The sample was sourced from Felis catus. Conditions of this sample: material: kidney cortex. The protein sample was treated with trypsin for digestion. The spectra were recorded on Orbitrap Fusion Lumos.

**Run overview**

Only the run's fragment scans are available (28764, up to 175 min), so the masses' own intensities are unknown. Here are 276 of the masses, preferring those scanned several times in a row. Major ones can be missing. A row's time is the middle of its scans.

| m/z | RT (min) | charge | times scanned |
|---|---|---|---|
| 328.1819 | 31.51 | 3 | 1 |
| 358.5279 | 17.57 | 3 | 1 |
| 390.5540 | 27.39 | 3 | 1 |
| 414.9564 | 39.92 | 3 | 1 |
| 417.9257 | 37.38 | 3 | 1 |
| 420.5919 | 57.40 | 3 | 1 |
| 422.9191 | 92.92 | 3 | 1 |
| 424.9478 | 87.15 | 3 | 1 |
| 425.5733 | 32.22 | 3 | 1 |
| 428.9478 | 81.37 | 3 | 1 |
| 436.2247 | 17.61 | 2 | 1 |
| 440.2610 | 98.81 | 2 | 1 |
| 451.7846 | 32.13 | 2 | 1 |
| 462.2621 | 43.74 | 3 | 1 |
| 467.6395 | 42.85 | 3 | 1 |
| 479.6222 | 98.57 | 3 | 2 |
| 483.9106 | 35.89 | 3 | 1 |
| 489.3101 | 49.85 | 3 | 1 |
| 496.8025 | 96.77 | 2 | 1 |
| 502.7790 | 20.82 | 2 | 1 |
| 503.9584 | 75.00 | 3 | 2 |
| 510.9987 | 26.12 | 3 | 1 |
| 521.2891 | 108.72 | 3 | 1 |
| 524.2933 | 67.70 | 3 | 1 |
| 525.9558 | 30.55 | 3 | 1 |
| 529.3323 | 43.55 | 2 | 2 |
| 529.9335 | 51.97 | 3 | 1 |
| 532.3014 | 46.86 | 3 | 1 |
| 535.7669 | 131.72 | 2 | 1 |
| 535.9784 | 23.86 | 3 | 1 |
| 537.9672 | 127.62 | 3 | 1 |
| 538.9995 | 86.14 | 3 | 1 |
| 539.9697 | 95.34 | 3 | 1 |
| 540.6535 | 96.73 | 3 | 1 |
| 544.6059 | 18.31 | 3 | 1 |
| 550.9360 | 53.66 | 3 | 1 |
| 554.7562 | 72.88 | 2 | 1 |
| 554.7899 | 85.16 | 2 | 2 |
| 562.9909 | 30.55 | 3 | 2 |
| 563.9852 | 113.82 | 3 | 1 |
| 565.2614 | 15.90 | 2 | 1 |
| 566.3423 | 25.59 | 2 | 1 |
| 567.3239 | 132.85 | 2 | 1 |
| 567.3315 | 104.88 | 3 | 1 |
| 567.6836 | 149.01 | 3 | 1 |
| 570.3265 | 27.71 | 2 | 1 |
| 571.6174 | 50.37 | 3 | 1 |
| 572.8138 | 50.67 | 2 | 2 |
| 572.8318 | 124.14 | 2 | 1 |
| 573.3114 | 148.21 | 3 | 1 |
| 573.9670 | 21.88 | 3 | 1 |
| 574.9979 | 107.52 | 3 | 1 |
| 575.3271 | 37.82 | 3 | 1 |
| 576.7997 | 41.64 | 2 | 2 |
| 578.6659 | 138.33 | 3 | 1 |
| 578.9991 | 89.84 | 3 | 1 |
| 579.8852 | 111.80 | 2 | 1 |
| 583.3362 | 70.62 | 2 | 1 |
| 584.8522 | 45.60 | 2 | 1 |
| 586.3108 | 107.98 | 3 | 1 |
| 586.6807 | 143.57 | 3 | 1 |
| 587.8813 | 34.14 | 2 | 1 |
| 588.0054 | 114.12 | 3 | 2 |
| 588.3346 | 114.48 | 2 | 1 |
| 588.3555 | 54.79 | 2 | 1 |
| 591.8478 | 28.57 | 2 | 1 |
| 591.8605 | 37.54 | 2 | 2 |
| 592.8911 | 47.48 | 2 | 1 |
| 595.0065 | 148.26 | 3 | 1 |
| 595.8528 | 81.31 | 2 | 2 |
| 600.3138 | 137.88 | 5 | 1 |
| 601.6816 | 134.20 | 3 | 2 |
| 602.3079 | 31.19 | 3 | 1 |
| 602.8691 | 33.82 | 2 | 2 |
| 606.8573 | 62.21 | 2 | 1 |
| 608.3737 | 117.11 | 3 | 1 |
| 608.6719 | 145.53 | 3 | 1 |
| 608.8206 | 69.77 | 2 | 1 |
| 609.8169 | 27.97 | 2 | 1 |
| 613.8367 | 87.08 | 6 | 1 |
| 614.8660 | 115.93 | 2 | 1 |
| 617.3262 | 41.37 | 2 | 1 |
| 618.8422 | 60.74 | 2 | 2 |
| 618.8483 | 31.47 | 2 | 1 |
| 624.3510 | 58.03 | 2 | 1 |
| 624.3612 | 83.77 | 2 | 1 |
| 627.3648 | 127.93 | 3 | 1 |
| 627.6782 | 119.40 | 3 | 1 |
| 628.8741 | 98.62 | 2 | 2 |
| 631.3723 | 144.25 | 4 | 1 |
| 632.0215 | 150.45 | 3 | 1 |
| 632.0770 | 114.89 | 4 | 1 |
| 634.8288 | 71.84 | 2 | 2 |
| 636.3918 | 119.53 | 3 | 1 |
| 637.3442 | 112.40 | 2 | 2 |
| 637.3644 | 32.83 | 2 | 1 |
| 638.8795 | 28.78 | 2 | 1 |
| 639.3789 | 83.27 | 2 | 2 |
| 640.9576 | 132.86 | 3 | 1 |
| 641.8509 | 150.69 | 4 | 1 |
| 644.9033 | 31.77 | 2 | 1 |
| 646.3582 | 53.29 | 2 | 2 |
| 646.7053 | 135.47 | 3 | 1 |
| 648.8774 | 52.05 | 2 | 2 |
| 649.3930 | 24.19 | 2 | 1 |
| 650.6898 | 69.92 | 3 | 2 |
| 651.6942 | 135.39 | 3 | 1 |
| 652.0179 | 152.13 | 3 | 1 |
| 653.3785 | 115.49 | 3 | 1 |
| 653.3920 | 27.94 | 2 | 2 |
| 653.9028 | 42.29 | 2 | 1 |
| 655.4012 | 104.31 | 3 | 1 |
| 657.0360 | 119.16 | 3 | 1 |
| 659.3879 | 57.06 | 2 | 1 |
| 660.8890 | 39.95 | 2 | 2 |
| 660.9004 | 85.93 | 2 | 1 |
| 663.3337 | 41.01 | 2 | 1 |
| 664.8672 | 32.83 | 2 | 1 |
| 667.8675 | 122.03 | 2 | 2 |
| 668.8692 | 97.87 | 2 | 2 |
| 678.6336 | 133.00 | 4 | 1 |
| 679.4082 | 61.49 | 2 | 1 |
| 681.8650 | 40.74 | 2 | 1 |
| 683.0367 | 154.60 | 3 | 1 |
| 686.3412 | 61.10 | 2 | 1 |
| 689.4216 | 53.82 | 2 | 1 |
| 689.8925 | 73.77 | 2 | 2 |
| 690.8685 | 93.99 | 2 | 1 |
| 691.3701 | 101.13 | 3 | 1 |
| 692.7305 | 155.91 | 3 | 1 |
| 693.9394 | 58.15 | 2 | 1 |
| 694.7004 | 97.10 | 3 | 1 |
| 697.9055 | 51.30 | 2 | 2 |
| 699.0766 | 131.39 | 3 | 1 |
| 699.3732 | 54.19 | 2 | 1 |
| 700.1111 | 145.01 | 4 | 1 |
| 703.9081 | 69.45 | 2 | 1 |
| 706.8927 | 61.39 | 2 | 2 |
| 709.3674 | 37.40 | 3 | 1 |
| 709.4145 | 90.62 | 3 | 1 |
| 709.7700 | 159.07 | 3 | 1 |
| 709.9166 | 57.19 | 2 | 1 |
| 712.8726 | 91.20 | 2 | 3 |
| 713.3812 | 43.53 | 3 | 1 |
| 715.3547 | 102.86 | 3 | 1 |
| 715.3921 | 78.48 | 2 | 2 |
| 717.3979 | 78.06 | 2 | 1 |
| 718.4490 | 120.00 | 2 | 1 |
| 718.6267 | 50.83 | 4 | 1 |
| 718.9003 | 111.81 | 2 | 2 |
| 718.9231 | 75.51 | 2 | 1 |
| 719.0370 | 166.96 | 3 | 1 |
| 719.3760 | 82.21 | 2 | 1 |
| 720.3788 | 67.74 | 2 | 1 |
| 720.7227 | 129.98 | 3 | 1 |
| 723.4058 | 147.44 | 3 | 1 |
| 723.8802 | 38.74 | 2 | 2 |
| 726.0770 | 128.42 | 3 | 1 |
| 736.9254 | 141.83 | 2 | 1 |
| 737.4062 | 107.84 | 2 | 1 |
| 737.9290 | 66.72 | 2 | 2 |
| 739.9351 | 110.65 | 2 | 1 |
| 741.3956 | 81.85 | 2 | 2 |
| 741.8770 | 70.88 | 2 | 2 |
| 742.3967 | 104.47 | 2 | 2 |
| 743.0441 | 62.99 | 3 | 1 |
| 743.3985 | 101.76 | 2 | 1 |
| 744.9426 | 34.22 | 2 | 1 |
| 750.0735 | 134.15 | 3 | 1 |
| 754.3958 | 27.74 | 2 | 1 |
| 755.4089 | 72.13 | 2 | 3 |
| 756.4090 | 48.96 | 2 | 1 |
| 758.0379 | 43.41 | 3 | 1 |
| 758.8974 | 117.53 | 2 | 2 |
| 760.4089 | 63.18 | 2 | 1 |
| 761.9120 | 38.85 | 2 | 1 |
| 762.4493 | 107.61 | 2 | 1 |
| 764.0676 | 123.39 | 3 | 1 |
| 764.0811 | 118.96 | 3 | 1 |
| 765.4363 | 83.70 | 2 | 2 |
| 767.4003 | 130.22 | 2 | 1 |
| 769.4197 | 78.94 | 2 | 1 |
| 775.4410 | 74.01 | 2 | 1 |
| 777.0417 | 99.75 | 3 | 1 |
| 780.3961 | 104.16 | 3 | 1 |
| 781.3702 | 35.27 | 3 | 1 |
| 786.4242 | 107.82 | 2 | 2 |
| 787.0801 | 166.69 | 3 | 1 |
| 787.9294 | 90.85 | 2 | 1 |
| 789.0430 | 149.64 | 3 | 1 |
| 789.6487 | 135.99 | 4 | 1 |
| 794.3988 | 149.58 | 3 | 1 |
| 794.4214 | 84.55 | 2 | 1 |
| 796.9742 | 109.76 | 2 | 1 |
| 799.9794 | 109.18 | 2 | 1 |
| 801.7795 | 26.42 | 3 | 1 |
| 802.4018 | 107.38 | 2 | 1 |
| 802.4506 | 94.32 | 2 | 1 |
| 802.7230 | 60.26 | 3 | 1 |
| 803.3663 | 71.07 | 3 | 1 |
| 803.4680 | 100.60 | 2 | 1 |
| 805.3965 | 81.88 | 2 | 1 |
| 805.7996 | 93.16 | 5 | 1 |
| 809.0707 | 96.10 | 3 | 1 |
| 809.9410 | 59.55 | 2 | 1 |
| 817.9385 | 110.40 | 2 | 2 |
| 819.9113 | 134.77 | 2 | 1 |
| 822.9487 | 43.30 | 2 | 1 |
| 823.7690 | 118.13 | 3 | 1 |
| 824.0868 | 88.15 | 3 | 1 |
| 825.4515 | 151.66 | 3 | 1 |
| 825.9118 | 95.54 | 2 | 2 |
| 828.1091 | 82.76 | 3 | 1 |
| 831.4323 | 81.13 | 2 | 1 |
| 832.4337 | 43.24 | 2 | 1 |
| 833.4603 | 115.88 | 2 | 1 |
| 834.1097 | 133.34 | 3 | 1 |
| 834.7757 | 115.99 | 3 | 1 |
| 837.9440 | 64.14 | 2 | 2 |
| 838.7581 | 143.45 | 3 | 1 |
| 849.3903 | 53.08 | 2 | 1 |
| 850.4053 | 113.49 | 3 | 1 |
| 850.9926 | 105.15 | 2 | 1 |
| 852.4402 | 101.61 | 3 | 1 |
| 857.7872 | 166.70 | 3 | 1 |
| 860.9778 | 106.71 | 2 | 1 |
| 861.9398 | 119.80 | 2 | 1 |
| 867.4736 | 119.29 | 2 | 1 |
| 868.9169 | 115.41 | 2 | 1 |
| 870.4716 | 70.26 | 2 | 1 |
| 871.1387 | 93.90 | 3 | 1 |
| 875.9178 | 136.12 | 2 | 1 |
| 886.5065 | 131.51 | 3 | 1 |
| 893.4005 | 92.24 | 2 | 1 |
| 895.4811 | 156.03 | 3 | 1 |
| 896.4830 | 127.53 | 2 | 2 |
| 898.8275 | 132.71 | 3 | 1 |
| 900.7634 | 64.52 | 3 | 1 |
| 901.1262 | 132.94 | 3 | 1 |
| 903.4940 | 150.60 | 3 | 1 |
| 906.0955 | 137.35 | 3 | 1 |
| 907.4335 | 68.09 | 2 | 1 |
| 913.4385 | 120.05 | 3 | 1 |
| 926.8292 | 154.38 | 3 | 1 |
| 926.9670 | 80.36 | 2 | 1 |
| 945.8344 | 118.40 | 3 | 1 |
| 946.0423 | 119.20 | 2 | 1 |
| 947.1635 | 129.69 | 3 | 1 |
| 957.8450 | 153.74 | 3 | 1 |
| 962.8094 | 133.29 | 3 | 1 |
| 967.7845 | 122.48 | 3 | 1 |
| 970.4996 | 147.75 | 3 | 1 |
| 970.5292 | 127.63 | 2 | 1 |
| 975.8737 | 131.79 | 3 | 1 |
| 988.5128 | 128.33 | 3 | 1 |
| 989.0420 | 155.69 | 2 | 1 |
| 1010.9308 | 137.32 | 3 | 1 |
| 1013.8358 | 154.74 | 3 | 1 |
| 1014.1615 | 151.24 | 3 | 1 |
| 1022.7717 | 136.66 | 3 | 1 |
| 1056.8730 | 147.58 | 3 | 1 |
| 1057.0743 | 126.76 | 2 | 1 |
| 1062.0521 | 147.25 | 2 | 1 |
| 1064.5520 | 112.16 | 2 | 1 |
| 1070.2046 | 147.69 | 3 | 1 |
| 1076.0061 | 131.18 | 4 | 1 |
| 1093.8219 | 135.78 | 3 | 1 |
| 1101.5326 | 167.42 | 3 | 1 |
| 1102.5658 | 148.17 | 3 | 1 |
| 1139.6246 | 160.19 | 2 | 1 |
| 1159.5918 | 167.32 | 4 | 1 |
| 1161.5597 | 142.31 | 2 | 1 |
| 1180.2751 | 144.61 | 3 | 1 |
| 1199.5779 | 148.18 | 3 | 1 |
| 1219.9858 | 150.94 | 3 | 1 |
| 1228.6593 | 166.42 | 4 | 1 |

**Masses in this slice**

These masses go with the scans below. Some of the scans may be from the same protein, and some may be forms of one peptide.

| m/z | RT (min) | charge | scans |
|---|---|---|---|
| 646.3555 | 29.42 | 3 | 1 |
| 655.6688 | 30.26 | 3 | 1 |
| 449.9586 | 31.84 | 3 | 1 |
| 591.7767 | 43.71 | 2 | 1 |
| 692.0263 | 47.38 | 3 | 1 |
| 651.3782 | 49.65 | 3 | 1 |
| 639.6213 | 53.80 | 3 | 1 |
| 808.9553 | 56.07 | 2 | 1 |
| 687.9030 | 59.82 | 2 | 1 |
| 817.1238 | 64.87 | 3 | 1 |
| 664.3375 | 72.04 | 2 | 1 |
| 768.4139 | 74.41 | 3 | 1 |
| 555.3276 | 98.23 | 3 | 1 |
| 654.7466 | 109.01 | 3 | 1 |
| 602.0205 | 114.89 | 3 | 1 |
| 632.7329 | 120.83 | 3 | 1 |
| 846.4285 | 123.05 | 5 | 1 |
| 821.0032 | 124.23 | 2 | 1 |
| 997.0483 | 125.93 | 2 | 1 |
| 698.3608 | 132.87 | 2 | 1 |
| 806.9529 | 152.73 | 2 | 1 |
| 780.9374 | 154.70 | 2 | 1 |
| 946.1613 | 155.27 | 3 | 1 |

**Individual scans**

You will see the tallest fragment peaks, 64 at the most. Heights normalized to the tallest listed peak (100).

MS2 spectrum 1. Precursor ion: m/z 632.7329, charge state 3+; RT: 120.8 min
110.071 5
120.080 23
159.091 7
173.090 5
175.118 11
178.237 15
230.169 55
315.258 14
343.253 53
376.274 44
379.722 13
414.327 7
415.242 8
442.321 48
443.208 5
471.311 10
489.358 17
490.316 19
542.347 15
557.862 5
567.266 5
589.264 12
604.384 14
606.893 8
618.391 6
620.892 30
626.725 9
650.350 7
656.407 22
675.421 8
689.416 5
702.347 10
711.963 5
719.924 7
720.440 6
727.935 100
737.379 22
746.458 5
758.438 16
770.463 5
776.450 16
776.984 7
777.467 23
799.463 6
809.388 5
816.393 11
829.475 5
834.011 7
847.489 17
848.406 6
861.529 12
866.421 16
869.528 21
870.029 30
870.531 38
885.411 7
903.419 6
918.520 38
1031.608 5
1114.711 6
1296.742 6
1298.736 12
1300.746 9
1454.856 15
What each peak is:
  175.118 y1 +R
  656.407 y6
  1114.711 y8 +TK(+229.16)
  557.862 y8²⁺
  1454.856 y11 +PGW
  727.935 y11²⁺
  777.467 y12²⁺ +V
  343.253 b1 +(+229.16)-L
  442.321 b2 +V
  620.892 b7²⁺
  861.529 b12²⁺
  315.258 a1
  414.327 a2
  626.725 parent-H2O³⁺
  799.463 int(PGWTK(+229.16))
  159.091 W immonium
  230.169 whole tag
Top hit: (+229.16)-LVPGWTK(+229.16)PITIGR [good, 90%]
Protein: Isocitrate dehydrogenase [NADP] (IDH2, A0ABI7YM89)
Likely co-fragmented peptide: (+229.16)-LQAFSAAIESC(+57.02)NK(+229.16) (3+), giving y1 376.274, b2 471.311, y2 490.316, b3 542.347, y3 650.350, b4 689.416, y4 737.379, b5 776.450, b6 847.489, y5 866.421, b7 918.520, b8 1031.608

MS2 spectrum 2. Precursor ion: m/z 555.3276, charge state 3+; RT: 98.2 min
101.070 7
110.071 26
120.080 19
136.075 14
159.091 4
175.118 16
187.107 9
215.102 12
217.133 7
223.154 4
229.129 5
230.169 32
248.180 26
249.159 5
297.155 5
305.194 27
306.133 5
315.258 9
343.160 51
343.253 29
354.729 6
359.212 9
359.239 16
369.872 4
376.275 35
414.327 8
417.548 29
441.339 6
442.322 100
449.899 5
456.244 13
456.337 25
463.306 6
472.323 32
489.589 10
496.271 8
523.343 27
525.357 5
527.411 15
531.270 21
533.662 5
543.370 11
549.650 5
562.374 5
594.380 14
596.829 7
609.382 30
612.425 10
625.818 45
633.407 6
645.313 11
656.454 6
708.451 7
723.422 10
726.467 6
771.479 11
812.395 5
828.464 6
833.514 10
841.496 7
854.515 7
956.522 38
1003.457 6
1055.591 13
What each peak is:
  175.118 y1 +R
  359.239 y3 +IA
  472.323 y4 +I
  609.382 y5 +H
  305.194 y5²⁺
  708.451 y6 +V
  354.729 y6²⁺
  343.253 b1 +(+229.16)-L
  456.337 b2 +L
  612.425 b4 +VG
  726.467 b5 +N
  841.496 b6 +D
  956.522 b7 +D
  1055.591 b8 +V
  596.829 b9²⁺ +H
  229.129 y2-NH3
  315.258 a1
  527.411 a3
  549.650 parent-NH3³⁺
  110.071 H immonium
  230.169 whole tag
Top hit: (+229.16)-LLVGNDDVHIIAR [firm, 99%]
Protein: HECT-type E3 ubiquitin transferase (HUWE1, A0ABI7WBH8)

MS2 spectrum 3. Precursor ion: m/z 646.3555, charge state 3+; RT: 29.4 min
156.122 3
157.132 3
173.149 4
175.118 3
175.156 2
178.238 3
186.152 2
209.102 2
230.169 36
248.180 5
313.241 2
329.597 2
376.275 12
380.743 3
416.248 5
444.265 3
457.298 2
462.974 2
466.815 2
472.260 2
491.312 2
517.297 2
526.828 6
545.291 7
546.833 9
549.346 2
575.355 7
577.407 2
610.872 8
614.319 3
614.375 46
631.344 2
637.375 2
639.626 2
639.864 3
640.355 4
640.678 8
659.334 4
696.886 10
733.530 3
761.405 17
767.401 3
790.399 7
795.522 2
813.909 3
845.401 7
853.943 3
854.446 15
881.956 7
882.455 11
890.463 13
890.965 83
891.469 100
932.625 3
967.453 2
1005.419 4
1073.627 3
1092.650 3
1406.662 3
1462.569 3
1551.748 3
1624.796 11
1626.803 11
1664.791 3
What each peak is:
  376.275 y1 +K(+229.16)
  733.530 y2 +K(+229.16)
  932.625 y4 +AQ
  466.815 y4²⁺
  1092.650 y5 +C(+57.02)
  546.833 y5²⁺
  639.864 y7²⁺ +GE
  696.886 y8²⁺ +N
  761.405 y9²⁺ +E
  416.248 b1 +(+229.16)-W
  545.291 b2 +E
  659.334 b3 +N
  845.401 b5 +GE
  1005.419 b6 +C(+57.02)
  517.297 a2
  631.344 a3
  640.355 parent-H2O³⁺
  640.678 parent-NH3³⁺
  230.169 whole tag
Top hit: (+229.16)-WENGEC(+57.02)AQK(+229.16)K(+229.16) [firm, 99%]
Protein: Beta-lactoglobulin (LGB, P02754, Bos taurus), a common contaminant

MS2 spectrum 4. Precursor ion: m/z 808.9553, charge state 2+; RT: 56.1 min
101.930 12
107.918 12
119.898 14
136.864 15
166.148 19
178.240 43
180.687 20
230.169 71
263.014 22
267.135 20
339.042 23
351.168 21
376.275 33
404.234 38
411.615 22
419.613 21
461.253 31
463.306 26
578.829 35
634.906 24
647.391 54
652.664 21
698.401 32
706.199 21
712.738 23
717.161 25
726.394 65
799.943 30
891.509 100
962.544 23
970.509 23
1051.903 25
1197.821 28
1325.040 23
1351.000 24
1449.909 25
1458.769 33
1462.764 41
What each peak is:
  376.275 y1 +K(+229.16)
  463.306 y2 +S
  647.391 y4 +PS
  891.509 y6 +PF
  962.544 y7 +A
  578.829 y9²⁺ +PP
  404.234 b2 +(+229.16)-SS
  461.253 b3 +G
  726.394 b6 +PPA
  970.509 b8 +PF
  698.401 a6
  799.943 parent-H2O²⁺
  230.169 whole tag
Top hit: (+229.16)-SSGPPAPFPSSK(+229.16) [firm, 99%]
Protein: oxoglutarate dehydrogenase (succinyl-transferring) (OGDHL, A0ABI7WQU9)

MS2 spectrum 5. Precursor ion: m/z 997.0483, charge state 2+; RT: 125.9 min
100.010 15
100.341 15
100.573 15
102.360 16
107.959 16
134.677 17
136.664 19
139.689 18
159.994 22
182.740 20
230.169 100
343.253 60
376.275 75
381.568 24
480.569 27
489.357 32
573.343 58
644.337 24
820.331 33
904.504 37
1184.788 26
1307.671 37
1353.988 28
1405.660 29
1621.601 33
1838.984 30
What each peak is:
  376.275 y1 +K(+229.16)
  489.357 y2 +I
  1307.671 y9
  343.253 b1 +(+229.16)-L
  573.343 b3 +TE
  904.504 b6 +LSM
  1405.660 b10
  230.169 whole tag
Top hit: (+229.16)-LTELSMQDEEVIK(+229.16) [firm, 99%]
Protein: Mitochondrial import inner membrane translocase subunit (TIMM10, A0ABI7ZAG0)

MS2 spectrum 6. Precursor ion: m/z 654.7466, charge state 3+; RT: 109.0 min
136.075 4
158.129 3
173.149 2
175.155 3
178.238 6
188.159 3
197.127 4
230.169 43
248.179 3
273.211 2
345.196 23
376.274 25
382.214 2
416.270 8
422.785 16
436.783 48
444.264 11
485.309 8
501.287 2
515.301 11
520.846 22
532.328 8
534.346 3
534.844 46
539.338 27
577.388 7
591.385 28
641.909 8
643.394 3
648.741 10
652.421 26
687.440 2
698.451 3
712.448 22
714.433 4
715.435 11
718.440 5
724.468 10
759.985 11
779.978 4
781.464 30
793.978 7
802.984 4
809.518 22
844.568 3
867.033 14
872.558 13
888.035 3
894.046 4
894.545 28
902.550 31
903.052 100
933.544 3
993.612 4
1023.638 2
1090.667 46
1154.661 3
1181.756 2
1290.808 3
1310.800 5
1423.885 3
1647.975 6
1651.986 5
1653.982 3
What each peak is:
  376.274 y1 +K(+229.16)
  539.338 y2 +Y
  652.421 y3 +L
  781.464 y4 +E
  894.545 y5 +I
  993.612 y6 +V
  1090.667 y7 +P
  724.468 y8²⁺ +K(+229.16)
  759.985 y9²⁺ +A
  809.518 y10²⁺ +V
  345.196 b1 +(+229.16)-D
  444.264 b2 +V
  515.301 b3 +A
  872.558 b4 +K(+229.16)
  436.783 b4²⁺
  485.309 b5²⁺ +P
  534.844 b6²⁺ +V
  1181.756 b7 +I
  591.385 b7²⁺
  1310.800 b8 +E
  1423.885 b9 +L
  712.448 b9²⁺
  793.978 b10²⁺ +Y
  416.270 a2
  844.568 a4
  648.741 parent-H2O³⁺
  197.127 int(PV)
  136.075 Y immonium
  230.169 whole tag
Top hit: (+229.16)-DVAK(+229.16)PVIELYK(+229.16) [firm, 99%]
Protein: Adenylate kinase 4, mitochondrial (AK4, A0ABI7YM48)

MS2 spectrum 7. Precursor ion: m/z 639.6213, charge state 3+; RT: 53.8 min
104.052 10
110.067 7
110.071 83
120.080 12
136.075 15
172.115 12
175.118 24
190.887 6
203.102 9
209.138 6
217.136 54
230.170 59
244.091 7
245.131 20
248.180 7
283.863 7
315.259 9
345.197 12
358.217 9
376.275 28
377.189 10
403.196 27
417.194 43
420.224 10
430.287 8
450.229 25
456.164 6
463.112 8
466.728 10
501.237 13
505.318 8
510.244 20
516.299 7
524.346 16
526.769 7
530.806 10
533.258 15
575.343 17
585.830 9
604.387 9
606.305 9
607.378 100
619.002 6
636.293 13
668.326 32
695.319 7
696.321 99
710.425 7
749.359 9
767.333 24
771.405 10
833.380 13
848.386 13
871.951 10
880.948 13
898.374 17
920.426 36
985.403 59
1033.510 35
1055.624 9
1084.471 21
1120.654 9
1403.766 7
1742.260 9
What each peak is:
  175.118 y1 +R
  450.229 y4 +STS
  636.293 y6 +AD
  767.333 y7 +M
  898.374 y8 +M
  985.403 y9 +S
  1084.471 y10 +V
  345.197 b1 +(+229.16)-D
  533.258 b3 +MG
  696.321 b4 +Y
  833.380 b5 +H
  417.194 b5²⁺
  466.728 b6²⁺ +V
  510.244 b7²⁺ +S
  501.237 b7-H2O²⁺
  668.326 a4
  104.052 M immonium
  110.071 H immonium
  136.075 Y immonium
  230.170 whole tag
Top hit: (+229.16)-DMGYHVSMMADSTSR [firm, 99%]
Protein: V-type proton ATPase catalytic subunit A (ATP6V1A, A0ABI7XGE4)

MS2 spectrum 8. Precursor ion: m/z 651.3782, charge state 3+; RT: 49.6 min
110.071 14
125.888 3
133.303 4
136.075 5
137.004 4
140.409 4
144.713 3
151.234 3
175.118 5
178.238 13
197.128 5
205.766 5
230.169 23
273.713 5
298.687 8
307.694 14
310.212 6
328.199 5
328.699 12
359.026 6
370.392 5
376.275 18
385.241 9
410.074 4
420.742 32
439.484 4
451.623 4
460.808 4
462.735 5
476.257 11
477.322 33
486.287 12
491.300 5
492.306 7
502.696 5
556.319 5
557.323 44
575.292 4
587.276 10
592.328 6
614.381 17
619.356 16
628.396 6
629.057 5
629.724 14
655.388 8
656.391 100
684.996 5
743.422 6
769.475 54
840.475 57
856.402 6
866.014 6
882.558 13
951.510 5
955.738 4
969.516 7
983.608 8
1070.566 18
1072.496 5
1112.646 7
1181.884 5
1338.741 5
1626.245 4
What each peak is:
  376.275 y1 +K(+229.16)
  477.322 y2 +T
  614.381 y3 +H
  307.694 y3²⁺
  743.422 y4 +E
  840.475 y5 +P
  420.742 y5²⁺
  969.516 y6 +E
  1070.566 y7 +T
  592.328 y8²⁺ +I
  486.287 b4
  557.323 b5 +A
  656.391 b6 +V
  769.475 b7 +I
  882.558 b8 +I
  983.608 b9 +T
  1112.646 b10 +E
  1338.741 b12 +PE
  298.687 y3-H2O²⁺
  951.510 y6-H2O
  476.257 y6-H2O²⁺
  628.396 a6
  110.071 H immonium
  230.169 whole tag
Top hit: (+229.16)-AGGAAVIITEPEHTK(+229.16) [firm, 99%]
Protein: Regulator of chromosome condensation 2 (RCC2, A0ABI8AE57)

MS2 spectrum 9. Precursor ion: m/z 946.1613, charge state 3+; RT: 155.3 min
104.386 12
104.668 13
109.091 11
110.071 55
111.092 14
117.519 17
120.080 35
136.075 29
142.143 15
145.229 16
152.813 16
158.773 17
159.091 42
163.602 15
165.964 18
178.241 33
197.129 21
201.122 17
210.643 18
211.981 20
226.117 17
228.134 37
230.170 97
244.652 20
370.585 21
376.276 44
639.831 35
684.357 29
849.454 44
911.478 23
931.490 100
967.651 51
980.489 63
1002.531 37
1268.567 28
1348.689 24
What each peak is:
  376.276 y1 +K(+229.16)
  931.490 y6
  1002.531 y7 +A
  849.454 b5
  980.489 b6 +M
  244.652 y2-NH3²⁺
  110.071 H immonium
  136.075 Y immonium
  230.170 whole tag
Top hit: (+229.16)-EVIYDMLNALAAYHAPEEAEK(+229.16) with an M+1 precursor [good, 90%]
Protein: HECT-type E3 ubiquitin transferase (HUWE1, A0ABI7WBH8)

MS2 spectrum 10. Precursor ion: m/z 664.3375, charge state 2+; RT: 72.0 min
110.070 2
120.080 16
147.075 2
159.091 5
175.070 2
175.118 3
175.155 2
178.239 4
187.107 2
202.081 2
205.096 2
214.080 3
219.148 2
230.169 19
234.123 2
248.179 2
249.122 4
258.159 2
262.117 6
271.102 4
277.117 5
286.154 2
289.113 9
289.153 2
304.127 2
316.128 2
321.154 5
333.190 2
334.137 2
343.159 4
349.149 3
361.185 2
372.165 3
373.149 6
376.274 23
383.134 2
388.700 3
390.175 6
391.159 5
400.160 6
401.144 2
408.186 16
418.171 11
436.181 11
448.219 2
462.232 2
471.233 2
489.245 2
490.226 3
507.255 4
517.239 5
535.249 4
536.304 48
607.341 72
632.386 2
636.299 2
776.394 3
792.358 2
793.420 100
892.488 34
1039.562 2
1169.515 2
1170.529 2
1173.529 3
What each peak is:
  376.274 y1 +K(+229.16)
  536.304 y2 +C(+57.02)
  607.341 y3 +A
  793.420 y4 +W
  892.488 y5 +V
  1039.562 y6 +F
  175.070 b2 +SS
  289.113 b4 +GG
  436.181 b5 +F
  535.249 b6 +V
  792.358 b8 +WA
  776.394 y4-NH3
  214.080 b3-H2O
  271.102 b4-H2O
  418.171 b5-H2O
  517.239 b6-H2O
  147.075 a2
  408.186 a5
  507.255 a6
  202.081 int(SGG)
  205.096 int(GF)
  258.159 int(VW-CO)
  262.117 int(GGF)
  286.154 int(VW)
  349.149 int(SGGF)
  361.185 int(GGFV)
  120.080 F immonium
  159.091 W immonium
  230.169 whole tag
Top hit: SSGGFVWAC(+57.02)K(+229.16) [firm, 99%]
Protein: Isocitrate dehydrogenase [NADP] (IDH2, A0ABI7YM89)

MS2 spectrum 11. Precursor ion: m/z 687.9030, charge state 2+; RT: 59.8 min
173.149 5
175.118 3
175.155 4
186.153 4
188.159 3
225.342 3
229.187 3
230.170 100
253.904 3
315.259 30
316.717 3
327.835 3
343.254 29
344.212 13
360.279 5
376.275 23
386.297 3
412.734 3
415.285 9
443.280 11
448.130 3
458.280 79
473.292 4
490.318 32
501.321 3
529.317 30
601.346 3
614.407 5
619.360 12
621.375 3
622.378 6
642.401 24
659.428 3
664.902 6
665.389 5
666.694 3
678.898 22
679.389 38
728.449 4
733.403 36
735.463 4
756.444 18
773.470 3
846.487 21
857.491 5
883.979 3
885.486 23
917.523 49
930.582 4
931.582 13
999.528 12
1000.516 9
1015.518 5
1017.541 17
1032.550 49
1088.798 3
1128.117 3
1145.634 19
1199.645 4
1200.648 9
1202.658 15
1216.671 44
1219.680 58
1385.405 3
What each peak is:
  376.275 y1 +K(+229.16)
  490.318 y2 +N
  619.360 y3 +E
  733.403 y4 +N
  846.487 y5 +L
  917.523 y6 +A
  1032.550 y7 +D
  343.254 b1 +(+229.16)-I
  458.280 b2 +D
  529.317 b3 +A
  642.401 b4 +L
  756.444 b5 +N
  885.486 b6 +E
  999.528 b7 +N
  473.292 y2-NH3
  601.346 y3-H2O
  1015.518 y7-NH3
  315.259 a1
  501.321 a3
  614.407 a4
  728.449 a5
  857.491 a6
  678.898 parent-H2O²⁺
  679.389 parent-NH3²⁺
  230.170 whole tag
Top hit: (+229.16)-IDALNENK(+229.16) [firm, 99%]
Protein: Beta-lactoglobulin (LGB, P02754, Bos taurus), a common contaminant

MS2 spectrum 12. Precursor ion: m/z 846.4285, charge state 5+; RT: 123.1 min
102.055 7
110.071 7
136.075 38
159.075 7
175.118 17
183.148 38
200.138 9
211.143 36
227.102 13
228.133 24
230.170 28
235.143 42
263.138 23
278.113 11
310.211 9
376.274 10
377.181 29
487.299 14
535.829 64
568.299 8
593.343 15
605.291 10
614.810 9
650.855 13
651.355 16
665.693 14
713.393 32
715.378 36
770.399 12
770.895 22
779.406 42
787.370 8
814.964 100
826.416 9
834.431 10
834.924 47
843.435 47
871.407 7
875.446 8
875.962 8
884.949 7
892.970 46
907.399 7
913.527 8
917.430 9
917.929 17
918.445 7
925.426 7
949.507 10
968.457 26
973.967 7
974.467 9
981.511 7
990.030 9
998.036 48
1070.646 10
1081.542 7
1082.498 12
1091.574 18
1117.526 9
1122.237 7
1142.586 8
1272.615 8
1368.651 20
What each peak is:
  175.118 y1 +R
  487.299 y5
  713.393 y7 +PE
  1070.646 y8 +K(+229.16)
  535.829 y8²⁺
  593.343 y9²⁺ +D
  650.855 y10²⁺ +D
  715.378 y11²⁺ +E
  779.406 y12²⁺ +Q
  843.435 y13²⁺ +Q
  892.970 y14²⁺ +V
  949.507 y15²⁺ +L
  998.036 y16²⁺ +P
  665.693 y16³⁺
  263.138 b2 +VY
  377.181 b3 +N
  605.291 b5 +LD
  917.430 b16²⁺
  973.967 b17²⁺ +I
  1117.526 b20²⁺ +TGE
  770.399 y12-H2O²⁺
  770.895 y12-NH3²⁺
  834.431 y13-H2O²⁺
  834.924 y13-NH3²⁺
  235.143 a2
  159.075 int(TG)
  183.148 int(PL-CO)
  200.138 int(NL-CO)
  211.143 int(PL)
  227.102 int(EP)
  228.133 int(NL)
  278.113 int(YN)
  310.211 int(PLV)
  568.299 int(PPHVH)
  102.055 E immonium
  110.071 H immonium
  136.075 Y immonium
  230.170 whole tag
  651.355 y10²⁺ iso1
  917.929 b16²⁺ iso1
  974.467 b17²⁺ iso1
Top hit: VYNLDFNPPHVHGIDDITGEPLVQQEDDK(+229.16)PEAVAAR [good, 90%]
Protein: Adenylate kinase 4, mitochondrial (AK4, A0ABI7YM48)

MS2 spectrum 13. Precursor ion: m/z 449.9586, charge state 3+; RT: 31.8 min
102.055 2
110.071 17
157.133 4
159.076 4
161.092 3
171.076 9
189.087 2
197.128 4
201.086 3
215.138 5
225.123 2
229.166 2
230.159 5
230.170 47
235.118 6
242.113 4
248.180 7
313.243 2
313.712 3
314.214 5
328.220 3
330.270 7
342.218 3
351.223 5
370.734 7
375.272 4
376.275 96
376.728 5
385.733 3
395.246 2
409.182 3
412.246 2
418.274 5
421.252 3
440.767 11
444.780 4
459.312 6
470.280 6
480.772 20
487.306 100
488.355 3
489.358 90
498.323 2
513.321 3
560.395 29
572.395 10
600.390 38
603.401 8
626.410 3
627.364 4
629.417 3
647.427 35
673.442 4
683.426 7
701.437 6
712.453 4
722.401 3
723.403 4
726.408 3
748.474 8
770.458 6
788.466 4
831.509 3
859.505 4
What each peak is:
  376.275 y1 +K(+229.16)
  489.358 y2 +L
  560.395 y3 +A
  647.427 y4 +S
  748.474 y5 +T
  487.306 b2 +K(+229.16)E
  600.390 b3 +L
  701.437 b4 +T
  351.223 b4²⁺
  788.466 b5 +S
  859.505 b6 +A
  629.417 y4-H2O
  470.280 b2-NH3
  683.426 b4-H2O
  342.218 b4-H2O²⁺
  770.458 b5-H2O
  385.733 b5-H2O²⁺
  421.252 b6-H2O²⁺
  330.270 a1
  459.312 a2
  572.395 a3
  673.442 a4
  831.509 a6
  159.076 int(SA)
  161.092 int(TS-CO)
  171.076 int(TS-H2O)
  189.087 int(TS)
  197.128 int(LT-H2O)
  215.138 int(LT)
  102.055 E immonium
  230.170 whole tag
Top hit: K(+229.16)ELTSALK(+229.16) [fair, 75%]; (+229.16)-KELTSALK(+229.16) [speculative, 15%]
The site of the modification is ambiguous.
Protein: Annexin (ANXA2, A0ABI8A2I2)

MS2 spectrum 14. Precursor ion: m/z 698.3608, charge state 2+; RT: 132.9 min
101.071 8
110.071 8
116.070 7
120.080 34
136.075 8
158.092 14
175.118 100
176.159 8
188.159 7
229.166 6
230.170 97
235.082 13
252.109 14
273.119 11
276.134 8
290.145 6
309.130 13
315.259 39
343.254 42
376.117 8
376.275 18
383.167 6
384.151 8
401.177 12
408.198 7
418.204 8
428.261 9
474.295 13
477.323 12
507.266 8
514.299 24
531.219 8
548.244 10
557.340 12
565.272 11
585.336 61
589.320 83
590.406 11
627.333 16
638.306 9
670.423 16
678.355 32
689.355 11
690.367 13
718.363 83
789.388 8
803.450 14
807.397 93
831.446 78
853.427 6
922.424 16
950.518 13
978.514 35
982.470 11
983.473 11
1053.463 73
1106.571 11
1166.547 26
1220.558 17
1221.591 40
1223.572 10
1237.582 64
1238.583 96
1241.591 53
What each peak is:
  175.118 y1 +R
  290.145 y2 +D
  418.204 y3 +Q
  565.272 y4 +F
  678.355 y5 +L
  807.397 y6 +E
  922.424 y7 +D
  1053.463 y8 +M
  343.254 b1 +(+229.16)-I
  474.295 b2 +M
  589.320 b3 +D
  718.363 b4 +E
  831.446 b5 +L
  978.514 b6 +F
  1106.571 b7 +Q
  1221.591 b8 +D
  158.092 y1-NH3
  273.119 y2-NH3
  401.177 y3-NH3
  548.244 y4-NH3
  789.388 y6-H2O
  315.259 a1
  690.367 a4
  803.450 a5
  950.518 a6
  689.355 parent-H2O²⁺
  276.134 int(FQ)
  376.117 int(MDE)
  101.071 Q immonium
  120.080 F immonium
  230.170 whole tag
Top hit: (+229.16)-IMDELFQDR [firm, 99%]
Protein: Clusterin (CLU, A0ABI7ZKA1)
Likely co-fragmented peptide: (+229.16)-SFYPEEVSSM(+15.99)VLTK(+229.16) (3+), giving y1 376.275, y2 477.323, y3 590.406, b3 627.333, b5 853.427, b6 982.470

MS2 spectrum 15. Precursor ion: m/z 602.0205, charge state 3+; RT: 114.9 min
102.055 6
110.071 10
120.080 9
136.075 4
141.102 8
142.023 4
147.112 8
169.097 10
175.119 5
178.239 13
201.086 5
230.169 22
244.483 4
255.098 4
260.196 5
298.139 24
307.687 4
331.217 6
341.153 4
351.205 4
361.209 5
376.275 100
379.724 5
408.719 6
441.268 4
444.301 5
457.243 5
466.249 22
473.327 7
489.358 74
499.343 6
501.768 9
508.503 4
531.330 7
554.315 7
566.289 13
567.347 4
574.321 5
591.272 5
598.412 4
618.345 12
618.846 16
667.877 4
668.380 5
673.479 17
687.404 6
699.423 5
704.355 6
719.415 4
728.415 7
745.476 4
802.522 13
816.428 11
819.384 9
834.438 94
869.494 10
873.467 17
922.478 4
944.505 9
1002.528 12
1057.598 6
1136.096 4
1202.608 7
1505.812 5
What each peak is:
  376.275 y1 +K(+229.16)
  489.358 y2 +I
  673.479 y4 +AL
  802.522 y5 +E
  331.217 b1 +(+229.16)-T
  444.301 b2 +I
  531.330 b3 +S
  719.415 b5 +TS
  834.438 b6 +D
  1002.528 b8 +PA
  1202.608 b10 +EA
  728.415 y12-H2O²⁺
  816.428 b6-H2O
  141.102 int(PA-CO)
  169.097 int(PA)
  201.086 int(AE)
  298.139 int(PAE)
  102.055 E immonium
  230.169 whole tag
Top hit: (+229.16)-TISTSDPAEALIK(+229.16) [firm, 99%]
Protein: Metadherin (MTDH, A0ABI7ZI33)

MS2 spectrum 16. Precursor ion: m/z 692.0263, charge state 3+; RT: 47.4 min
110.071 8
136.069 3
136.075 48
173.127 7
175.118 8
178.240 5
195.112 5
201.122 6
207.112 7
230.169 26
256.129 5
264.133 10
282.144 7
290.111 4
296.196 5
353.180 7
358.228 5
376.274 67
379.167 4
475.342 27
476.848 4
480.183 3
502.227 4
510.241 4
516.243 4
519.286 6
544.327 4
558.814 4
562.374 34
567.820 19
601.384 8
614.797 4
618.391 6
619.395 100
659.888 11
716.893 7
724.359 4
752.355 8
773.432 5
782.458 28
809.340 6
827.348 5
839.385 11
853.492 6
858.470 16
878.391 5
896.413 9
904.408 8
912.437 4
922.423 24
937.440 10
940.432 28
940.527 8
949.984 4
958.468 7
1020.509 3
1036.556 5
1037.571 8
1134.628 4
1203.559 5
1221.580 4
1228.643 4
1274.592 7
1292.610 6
What each peak is:
  376.274 y1 +K(+229.16)
  475.342 y2 +V
  562.374 y3 +S
  619.395 y4 +G
  782.458 y5 +Y
  853.492 y6 +A
  940.527 y7 +S
  1037.571 y8 +P
  1134.628 y9 +P
  567.820 y9²⁺
  201.122 b2 +LS
  752.355 b7
  839.385 b8 +S
  940.432 b9 +T
  1221.580 b12 +PPS
  1292.610 b13 +A
  601.384 y4-H2O
  558.814 y9-H2O²⁺
  296.196 b3-H2O
  922.423 b9-H2O
  510.241 b10-H2O²⁺
  1203.559 b12-H2O
  1274.592 b13-H2O
  173.127 a2
  724.359 a7
  912.437 a9
  195.112 int(PP)
  256.129 int(PSA)
  264.133 int(PPS-H2O)
  282.144 int(PPS)
  353.180 int(PPSA)
  516.243 int(PPSAY)
  110.071 H immonium
  136.075 Y immonium
  230.169 whole tag
Top hit: LSLEGDHSTPPSAYGSVK(+229.16) [firm, 99%]
Protein: Annexin (ANXA2, A0ABI8A2I2)

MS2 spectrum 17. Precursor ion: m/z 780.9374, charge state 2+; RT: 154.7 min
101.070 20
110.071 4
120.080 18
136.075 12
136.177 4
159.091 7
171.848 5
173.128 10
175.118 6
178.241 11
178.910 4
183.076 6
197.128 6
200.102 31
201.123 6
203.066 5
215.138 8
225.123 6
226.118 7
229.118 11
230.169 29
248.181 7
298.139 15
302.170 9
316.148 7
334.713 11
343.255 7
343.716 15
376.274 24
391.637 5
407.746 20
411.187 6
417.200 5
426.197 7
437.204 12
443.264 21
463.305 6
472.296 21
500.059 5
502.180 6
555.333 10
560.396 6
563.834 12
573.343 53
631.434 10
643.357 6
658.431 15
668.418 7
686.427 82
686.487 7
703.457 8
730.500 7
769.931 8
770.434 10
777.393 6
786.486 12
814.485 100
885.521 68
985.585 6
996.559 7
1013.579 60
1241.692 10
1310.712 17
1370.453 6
What each peak is:
  343.255 b1 +(+229.16)-L
  472.296 b2 +E
  573.343 b3 +T
  686.427 b4 +I
  814.485 b5 +Q
  885.521 b6 +A
  1013.579 b7 +Q
  1241.692 b9 +LD
  215.138 y2-H2O
  302.170 y3-H2O
  417.200 y4-H2O
  555.333 b3-H2O
  668.418 b4-H2O
  996.559 b7-NH3
  1310.712 b10-H2O
  658.431 a4
  786.486 a5
  985.585 a7
  173.128 int(SL-CO)
  200.102 int(QA)
  201.123 int(SL)
  203.066 int(DS)
  229.118 int(LD)
  298.139 int(LDS-H2O)
  316.148 int(LDS)
  101.070 Q immonium
  230.169 whole tag
Top hit: (+229.16)-LETIQAQLDSLT [firm, 99%]
Protein: COMM domain containing 10 (COMMD10, A0ABI7ZNP1)

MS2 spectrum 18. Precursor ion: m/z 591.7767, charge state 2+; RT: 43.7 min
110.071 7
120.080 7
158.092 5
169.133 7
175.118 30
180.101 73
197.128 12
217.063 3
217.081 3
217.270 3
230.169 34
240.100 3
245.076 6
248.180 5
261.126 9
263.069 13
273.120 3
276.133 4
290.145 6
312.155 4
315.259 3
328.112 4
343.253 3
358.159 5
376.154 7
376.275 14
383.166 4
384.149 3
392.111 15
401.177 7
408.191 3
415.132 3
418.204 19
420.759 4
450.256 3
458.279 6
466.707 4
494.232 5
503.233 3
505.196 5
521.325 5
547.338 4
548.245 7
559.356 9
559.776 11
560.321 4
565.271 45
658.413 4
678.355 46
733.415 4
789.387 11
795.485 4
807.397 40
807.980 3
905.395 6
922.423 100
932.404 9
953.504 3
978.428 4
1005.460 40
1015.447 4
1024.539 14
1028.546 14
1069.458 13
Relative to scan 14, this peptide measures about 213.17 Da lighter. Shared peaks include that scan's y1, y2, y3, y4, y5, y6 and y7. Shifted by that mass: scan 14's b2 to 261.126, b3 to 376.154, b4 to 505.196.
What each peak is:
  175.118 y1 +R
  290.145 y2 +D
  418.204 y3 +Q
  565.271 y4 +F
  678.355 y5 +L
  807.397 y6 +E
  922.423 y7 +D
  1069.458 y8 +M(+15.99)
  261.126 b2 +IM(+15.99)
  376.154 b3 +D
  505.196 b4 +E
  158.092 y1-NH3
  273.120 y2-NH3
  401.177 y3-NH3
  548.245 y4-NH3
  789.387 y6-H2O
  905.395 y7-NH3
  1005.460 y8-CH4SO
  197.128 b2-CH4SO
  312.155 b3-CH4SO
  559.776 parent-CH4SO²⁺
  217.081 int(DE-CO)
  245.076 int(DE)
  263.069 int(M(+15.99)D)
  276.133 int(FQ)
  358.159 int(DEL)
  392.111 int(M(+15.99)DE)
  120.080 F immonium
Top hit: IM(+15.99)DELFQDR [firm, 99%]
Protein: Clusterin (CLU, A0ABI7ZKA1)

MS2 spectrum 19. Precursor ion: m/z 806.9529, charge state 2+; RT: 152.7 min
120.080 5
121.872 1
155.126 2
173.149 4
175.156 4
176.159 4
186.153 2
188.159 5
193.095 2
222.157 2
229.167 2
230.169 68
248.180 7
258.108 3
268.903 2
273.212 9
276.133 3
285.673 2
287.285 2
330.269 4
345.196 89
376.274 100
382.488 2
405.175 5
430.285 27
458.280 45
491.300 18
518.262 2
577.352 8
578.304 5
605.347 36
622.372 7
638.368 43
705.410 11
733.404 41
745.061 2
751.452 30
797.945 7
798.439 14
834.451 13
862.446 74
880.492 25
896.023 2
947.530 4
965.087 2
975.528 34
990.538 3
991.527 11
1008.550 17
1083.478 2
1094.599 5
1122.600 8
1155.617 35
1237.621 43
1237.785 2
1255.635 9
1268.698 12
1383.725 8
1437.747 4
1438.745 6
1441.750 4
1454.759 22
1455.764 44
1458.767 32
What each peak is:
  376.274 y1 +K(+229.16)
  491.300 y2 +D
  638.368 y3 +F
  751.452 y4 +I
  880.492 y5 +E
  1008.550 y6 +Q
  1155.617 y7 +F
  1268.698 y8 +I
  345.196 b1 +(+229.16)-D
  458.280 b2 +I
  605.347 b3 +F
  733.404 b4 +Q
  862.446 b5 +E
  975.528 b6 +I
  1122.600 b7 +F
  1237.621 b8 +D
  990.538 y6-H2O
  991.527 y6-NH3
  430.285 a2
  577.352 a3
  705.410 a4
  834.451 a5
  947.530 a6
  1094.599 a7
  797.945 parent-H2O²⁺
  798.439 parent-NH3²⁺
  258.108 int(QE)
  276.133 int(FQ)
  405.175 int(FQE)
  518.262 int(IFQE)
  120.080 F immonium
  230.169 whole tag
Top hit: (+229.16)-DIFQEIFDK(+229.16) [firm, 99%]
Protein: Isocitrate dehydrogenase [NADP] (IDH2, A0ABI7YM89)

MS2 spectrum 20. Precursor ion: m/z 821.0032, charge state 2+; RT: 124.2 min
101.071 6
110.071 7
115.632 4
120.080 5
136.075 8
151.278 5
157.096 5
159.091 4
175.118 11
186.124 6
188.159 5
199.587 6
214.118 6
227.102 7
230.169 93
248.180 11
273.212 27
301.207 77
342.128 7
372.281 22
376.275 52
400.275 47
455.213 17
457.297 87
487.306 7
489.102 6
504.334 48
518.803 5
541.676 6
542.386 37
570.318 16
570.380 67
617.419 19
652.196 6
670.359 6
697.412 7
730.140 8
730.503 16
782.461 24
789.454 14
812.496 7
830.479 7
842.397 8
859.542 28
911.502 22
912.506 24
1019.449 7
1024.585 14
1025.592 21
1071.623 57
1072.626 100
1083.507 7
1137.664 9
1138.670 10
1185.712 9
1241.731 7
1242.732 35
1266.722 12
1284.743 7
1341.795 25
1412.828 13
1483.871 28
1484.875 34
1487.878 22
What each peak is:
  376.275 y1 +K(+229.16)
  504.334 y2 +Q
  617.419 y3 +I
  730.503 y4 +L
  859.542 y5 +E
  1071.623 y7 +PD
  1241.731 y9 +GL
  301.207 b1 +(+229.16)-A
  400.275 b2 +V
  457.297 b3 +G
  570.380 b4 +L
  782.461 b6 +PD
  911.502 b7 +E
  1024.585 b8 +L
  1137.664 b9 +I
  487.306 y2-NH3
  273.212 a1
  372.281 a2
  542.386 a4
  812.496 parent-NH3²⁺
  157.096 int(VG)
  342.128 int(PDE)
  455.213 int(LPDE)
  101.071 Q immonium
  230.169 whole tag
  912.506 b7 iso1
  1138.670 b9 iso1
Top hit: (+229.16)-AVGLPDELIQK(+229.16) [firm, 99%]
Protein: Fatty acid-binding protein, liver (FABP1, A0ABI7W3B5)

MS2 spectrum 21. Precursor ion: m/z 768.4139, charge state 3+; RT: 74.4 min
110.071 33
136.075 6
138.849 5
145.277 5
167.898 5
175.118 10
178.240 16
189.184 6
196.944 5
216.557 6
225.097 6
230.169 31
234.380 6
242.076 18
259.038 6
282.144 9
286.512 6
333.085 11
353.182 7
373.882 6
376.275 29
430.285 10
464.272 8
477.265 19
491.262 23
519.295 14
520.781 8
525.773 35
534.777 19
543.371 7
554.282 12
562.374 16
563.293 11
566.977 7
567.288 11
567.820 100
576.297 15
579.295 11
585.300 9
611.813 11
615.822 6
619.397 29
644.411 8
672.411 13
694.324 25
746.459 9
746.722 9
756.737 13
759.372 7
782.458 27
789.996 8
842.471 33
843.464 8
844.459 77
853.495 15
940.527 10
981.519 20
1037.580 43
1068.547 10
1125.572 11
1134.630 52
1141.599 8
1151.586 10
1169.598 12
Compared with scan 16, this peptide measures about 229.16 Da heavier. Recurring here: scan 16's y3, y4, y5, y6, y7, y8, y9 and y9²⁺. Shifted by that mass: scan 16's b2 to 430.285, b7 to 981.519, b8 to 1068.547, b9 to 1169.598.
What each peak is:
  376.275 y1 +K(+229.16)
  562.374 y3 +SV
  619.397 y4 +G
  782.458 y5 +Y
  853.495 y6 +A
  940.527 y7 +S
  1037.580 y8 +P
  519.295 y8²⁺
  1134.630 y9 +P
  567.820 y9²⁺
  430.285 b2 +(+229.16)-LS
  543.371 b3 +L
  672.411 b4 +E
  844.459 b6 +GD
  981.519 b7 +H
  491.262 b7²⁺
  1068.547 b8 +S
  534.777 b8²⁺
  1169.598 b9 +T
  585.300 b9²⁺
  525.773 b8-H2O²⁺
  1151.586 b9-H2O
  576.297 b9-H2O²⁺
  1141.599 a9
  225.097 int(HS)
  282.144 int(PPS)
  353.182 int(PPSA)
  110.071 H immonium
  136.075 Y immonium
  230.169 whole tag
Top hit: (+229.16)-LSLEGDHSTPPSAYGSVK(+229.16) [firm, 99%]
Protein: Annexin (ANXA2, A0ABI8A2I2)

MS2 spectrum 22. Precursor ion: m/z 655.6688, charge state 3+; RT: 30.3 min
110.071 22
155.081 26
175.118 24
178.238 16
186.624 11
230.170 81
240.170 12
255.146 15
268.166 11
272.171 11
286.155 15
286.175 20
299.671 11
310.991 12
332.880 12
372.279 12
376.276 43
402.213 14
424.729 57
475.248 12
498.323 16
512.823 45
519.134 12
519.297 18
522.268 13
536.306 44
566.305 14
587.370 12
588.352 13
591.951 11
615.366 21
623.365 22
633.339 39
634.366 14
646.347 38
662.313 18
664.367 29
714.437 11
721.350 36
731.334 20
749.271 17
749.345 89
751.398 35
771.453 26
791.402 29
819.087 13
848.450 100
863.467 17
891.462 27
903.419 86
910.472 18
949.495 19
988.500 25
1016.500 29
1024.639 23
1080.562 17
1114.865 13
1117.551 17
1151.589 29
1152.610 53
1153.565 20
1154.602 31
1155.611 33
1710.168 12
What each peak is:
  376.276 y1 +K(+229.16)
  536.306 y2 +C(+57.02)
  664.367 y3 +Q
  751.398 y4 +S
  848.450 y5 +P
  424.729 y5²⁺
  949.495 y6 +T
  475.248 y6²⁺
  662.313 b4
  749.345 b5 +S
  903.419 b7 +PG
  1016.500 b8 +I
  1117.551 b9 +T
  731.334 b5-H2O
  721.350 a5
  268.166 int(PGI)
  230.170 whole tag
Top hit: (+229.16)-TNC(+57.02)GSPGITPSQC(+57.02)K(+229.16) [firm, 99%]
Protein: Trefoil factor family peptide 1 (TFF1, B4X8D7)

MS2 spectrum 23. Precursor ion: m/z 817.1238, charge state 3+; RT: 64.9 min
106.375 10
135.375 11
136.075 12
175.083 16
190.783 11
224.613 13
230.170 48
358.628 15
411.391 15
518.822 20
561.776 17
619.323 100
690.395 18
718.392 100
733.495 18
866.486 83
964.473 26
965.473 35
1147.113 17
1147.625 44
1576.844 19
What each peak is:
  518.822 y5²⁺
  866.486 y11²⁺
  619.323 b4
  718.392 b5 +V
  690.395 a5
  230.170 whole tag
Top hit: (+229.16)-SSSQVPPMLQETDK(+229.16)SK(+229.16) [tentative, 60%]; something unlisted [tentative, 40%]
Protein: Metadherin (MTDH, A0ABI7ZI33), if the peptide is right

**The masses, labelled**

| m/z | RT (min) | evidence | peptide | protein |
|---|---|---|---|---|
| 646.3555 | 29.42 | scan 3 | (+229.16)-WENGEC(+57.02)AQK(+229.16)K(+229.16) | LGB of Bos taurus, a contaminant |
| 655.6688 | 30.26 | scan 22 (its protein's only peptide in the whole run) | (+229.16)-TNC(+57.02)GSPGITPSQC(+57.02)K(+229.16) | TFF1 (rests on one peptide) |
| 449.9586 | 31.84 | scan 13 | K(+229.16)ELTSALK(+229.16) (site uncertain) | ANXA2 |
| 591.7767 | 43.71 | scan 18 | IM(+15.99)DELFQDR | CLU |
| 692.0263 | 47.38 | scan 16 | LSLEGDHSTPPSAYGSVK(+229.16) | ANXA2 |
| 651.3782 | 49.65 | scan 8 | (+229.16)-AGGAAVIITEPEHTK(+229.16) | RCC2 |
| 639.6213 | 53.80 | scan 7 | (+229.16)-DMGYHVSMMADSTSR | ATP6V1A |
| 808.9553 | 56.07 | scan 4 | (+229.16)-SSGPPAPFPSSK(+229.16) | OGDHL |
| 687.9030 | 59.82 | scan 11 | (+229.16)-IDALNENK(+229.16) | LGB of Bos taurus, a contaminant |
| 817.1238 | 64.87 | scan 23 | (+229.16)-SSSQVPPMLQETDK(+229.16)SK(+229.16) (uncertain) | MTDH, if the peptide is right |
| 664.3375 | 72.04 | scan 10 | SSGGFVWAC(+57.02)K(+229.16) | IDH2 |
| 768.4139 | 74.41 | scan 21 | (+229.16)-LSLEGDHSTPPSAYGSVK(+229.16) | ANXA2 |
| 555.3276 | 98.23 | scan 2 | (+229.16)-LLVGNDDVHIIAR | HUWE1 |
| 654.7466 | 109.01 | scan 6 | (+229.16)-DVAK(+229.16)PVIELYK(+229.16) | AK4 |
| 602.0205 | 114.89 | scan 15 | (+229.16)-TISTSDPAEALIK(+229.16) | MTDH |
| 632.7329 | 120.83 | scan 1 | (+229.16)-LVPGWTK(+229.16)PITIGR | IDH2 |
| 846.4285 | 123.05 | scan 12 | VYNLDFNPPHVHGIDDITGEPLVQQEDDK(+229.16)PEAVAAR | AK4 |
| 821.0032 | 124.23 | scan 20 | (+229.16)-AVGLPDELIQK(+229.16) | FABP1 |
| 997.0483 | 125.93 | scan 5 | (+229.16)-LTELSMQDEEVIK(+229.16) | TIMM10 |
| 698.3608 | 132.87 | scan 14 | (+229.16)-IMDELFQDR | CLU |
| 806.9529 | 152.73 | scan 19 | (+229.16)-DIFQEIFDK(+229.16) | IDH2 |
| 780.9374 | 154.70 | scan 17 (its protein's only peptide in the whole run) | (+229.16)-LETIQAQLDSLT | COMMD10 (rests on one peptide) |
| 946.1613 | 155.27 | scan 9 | (+229.16)-EVIYDMLNALAAYHAPEEAEK(+229.16) with an M+1 precursor | HUWE1 |

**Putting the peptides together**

- Scans 1, 10 and 19: 3 peptides of Isocitrate dehydrogenase [NADP] (IDH2, A0ABI7YM89). These scans cover residues 160-172, 264-272 and 300-309 of its 452 residues.
- Scans 2 and 9: 2 peptides of HECT-type E3 ubiquitin transferase (HUWE1, A0ABI7WBH8). These scans cover residues 1989-2009 and 2651-2663 of its 4419 residues.
- Scans 3 and 11: 2 peptides of Beta-lactoglobulin (LGB, P02754, Bos taurus), a common contaminant. These scans cover residues 77-86 and 100-107 of its 178 residues.
- Scans 6 and 12: 2 peptides of Adenylate kinase 4, mitochondrial (AK4, A0ABI7YM48). These scans cover residues 135-170 and 176-186 of its 223 residues.
- Scans 13, 16 and 21: 2 peptides of Annexin (ANXA2, A0ABI8A2I2). These scans cover residues 39-56 and 109-116 of its 367 residues.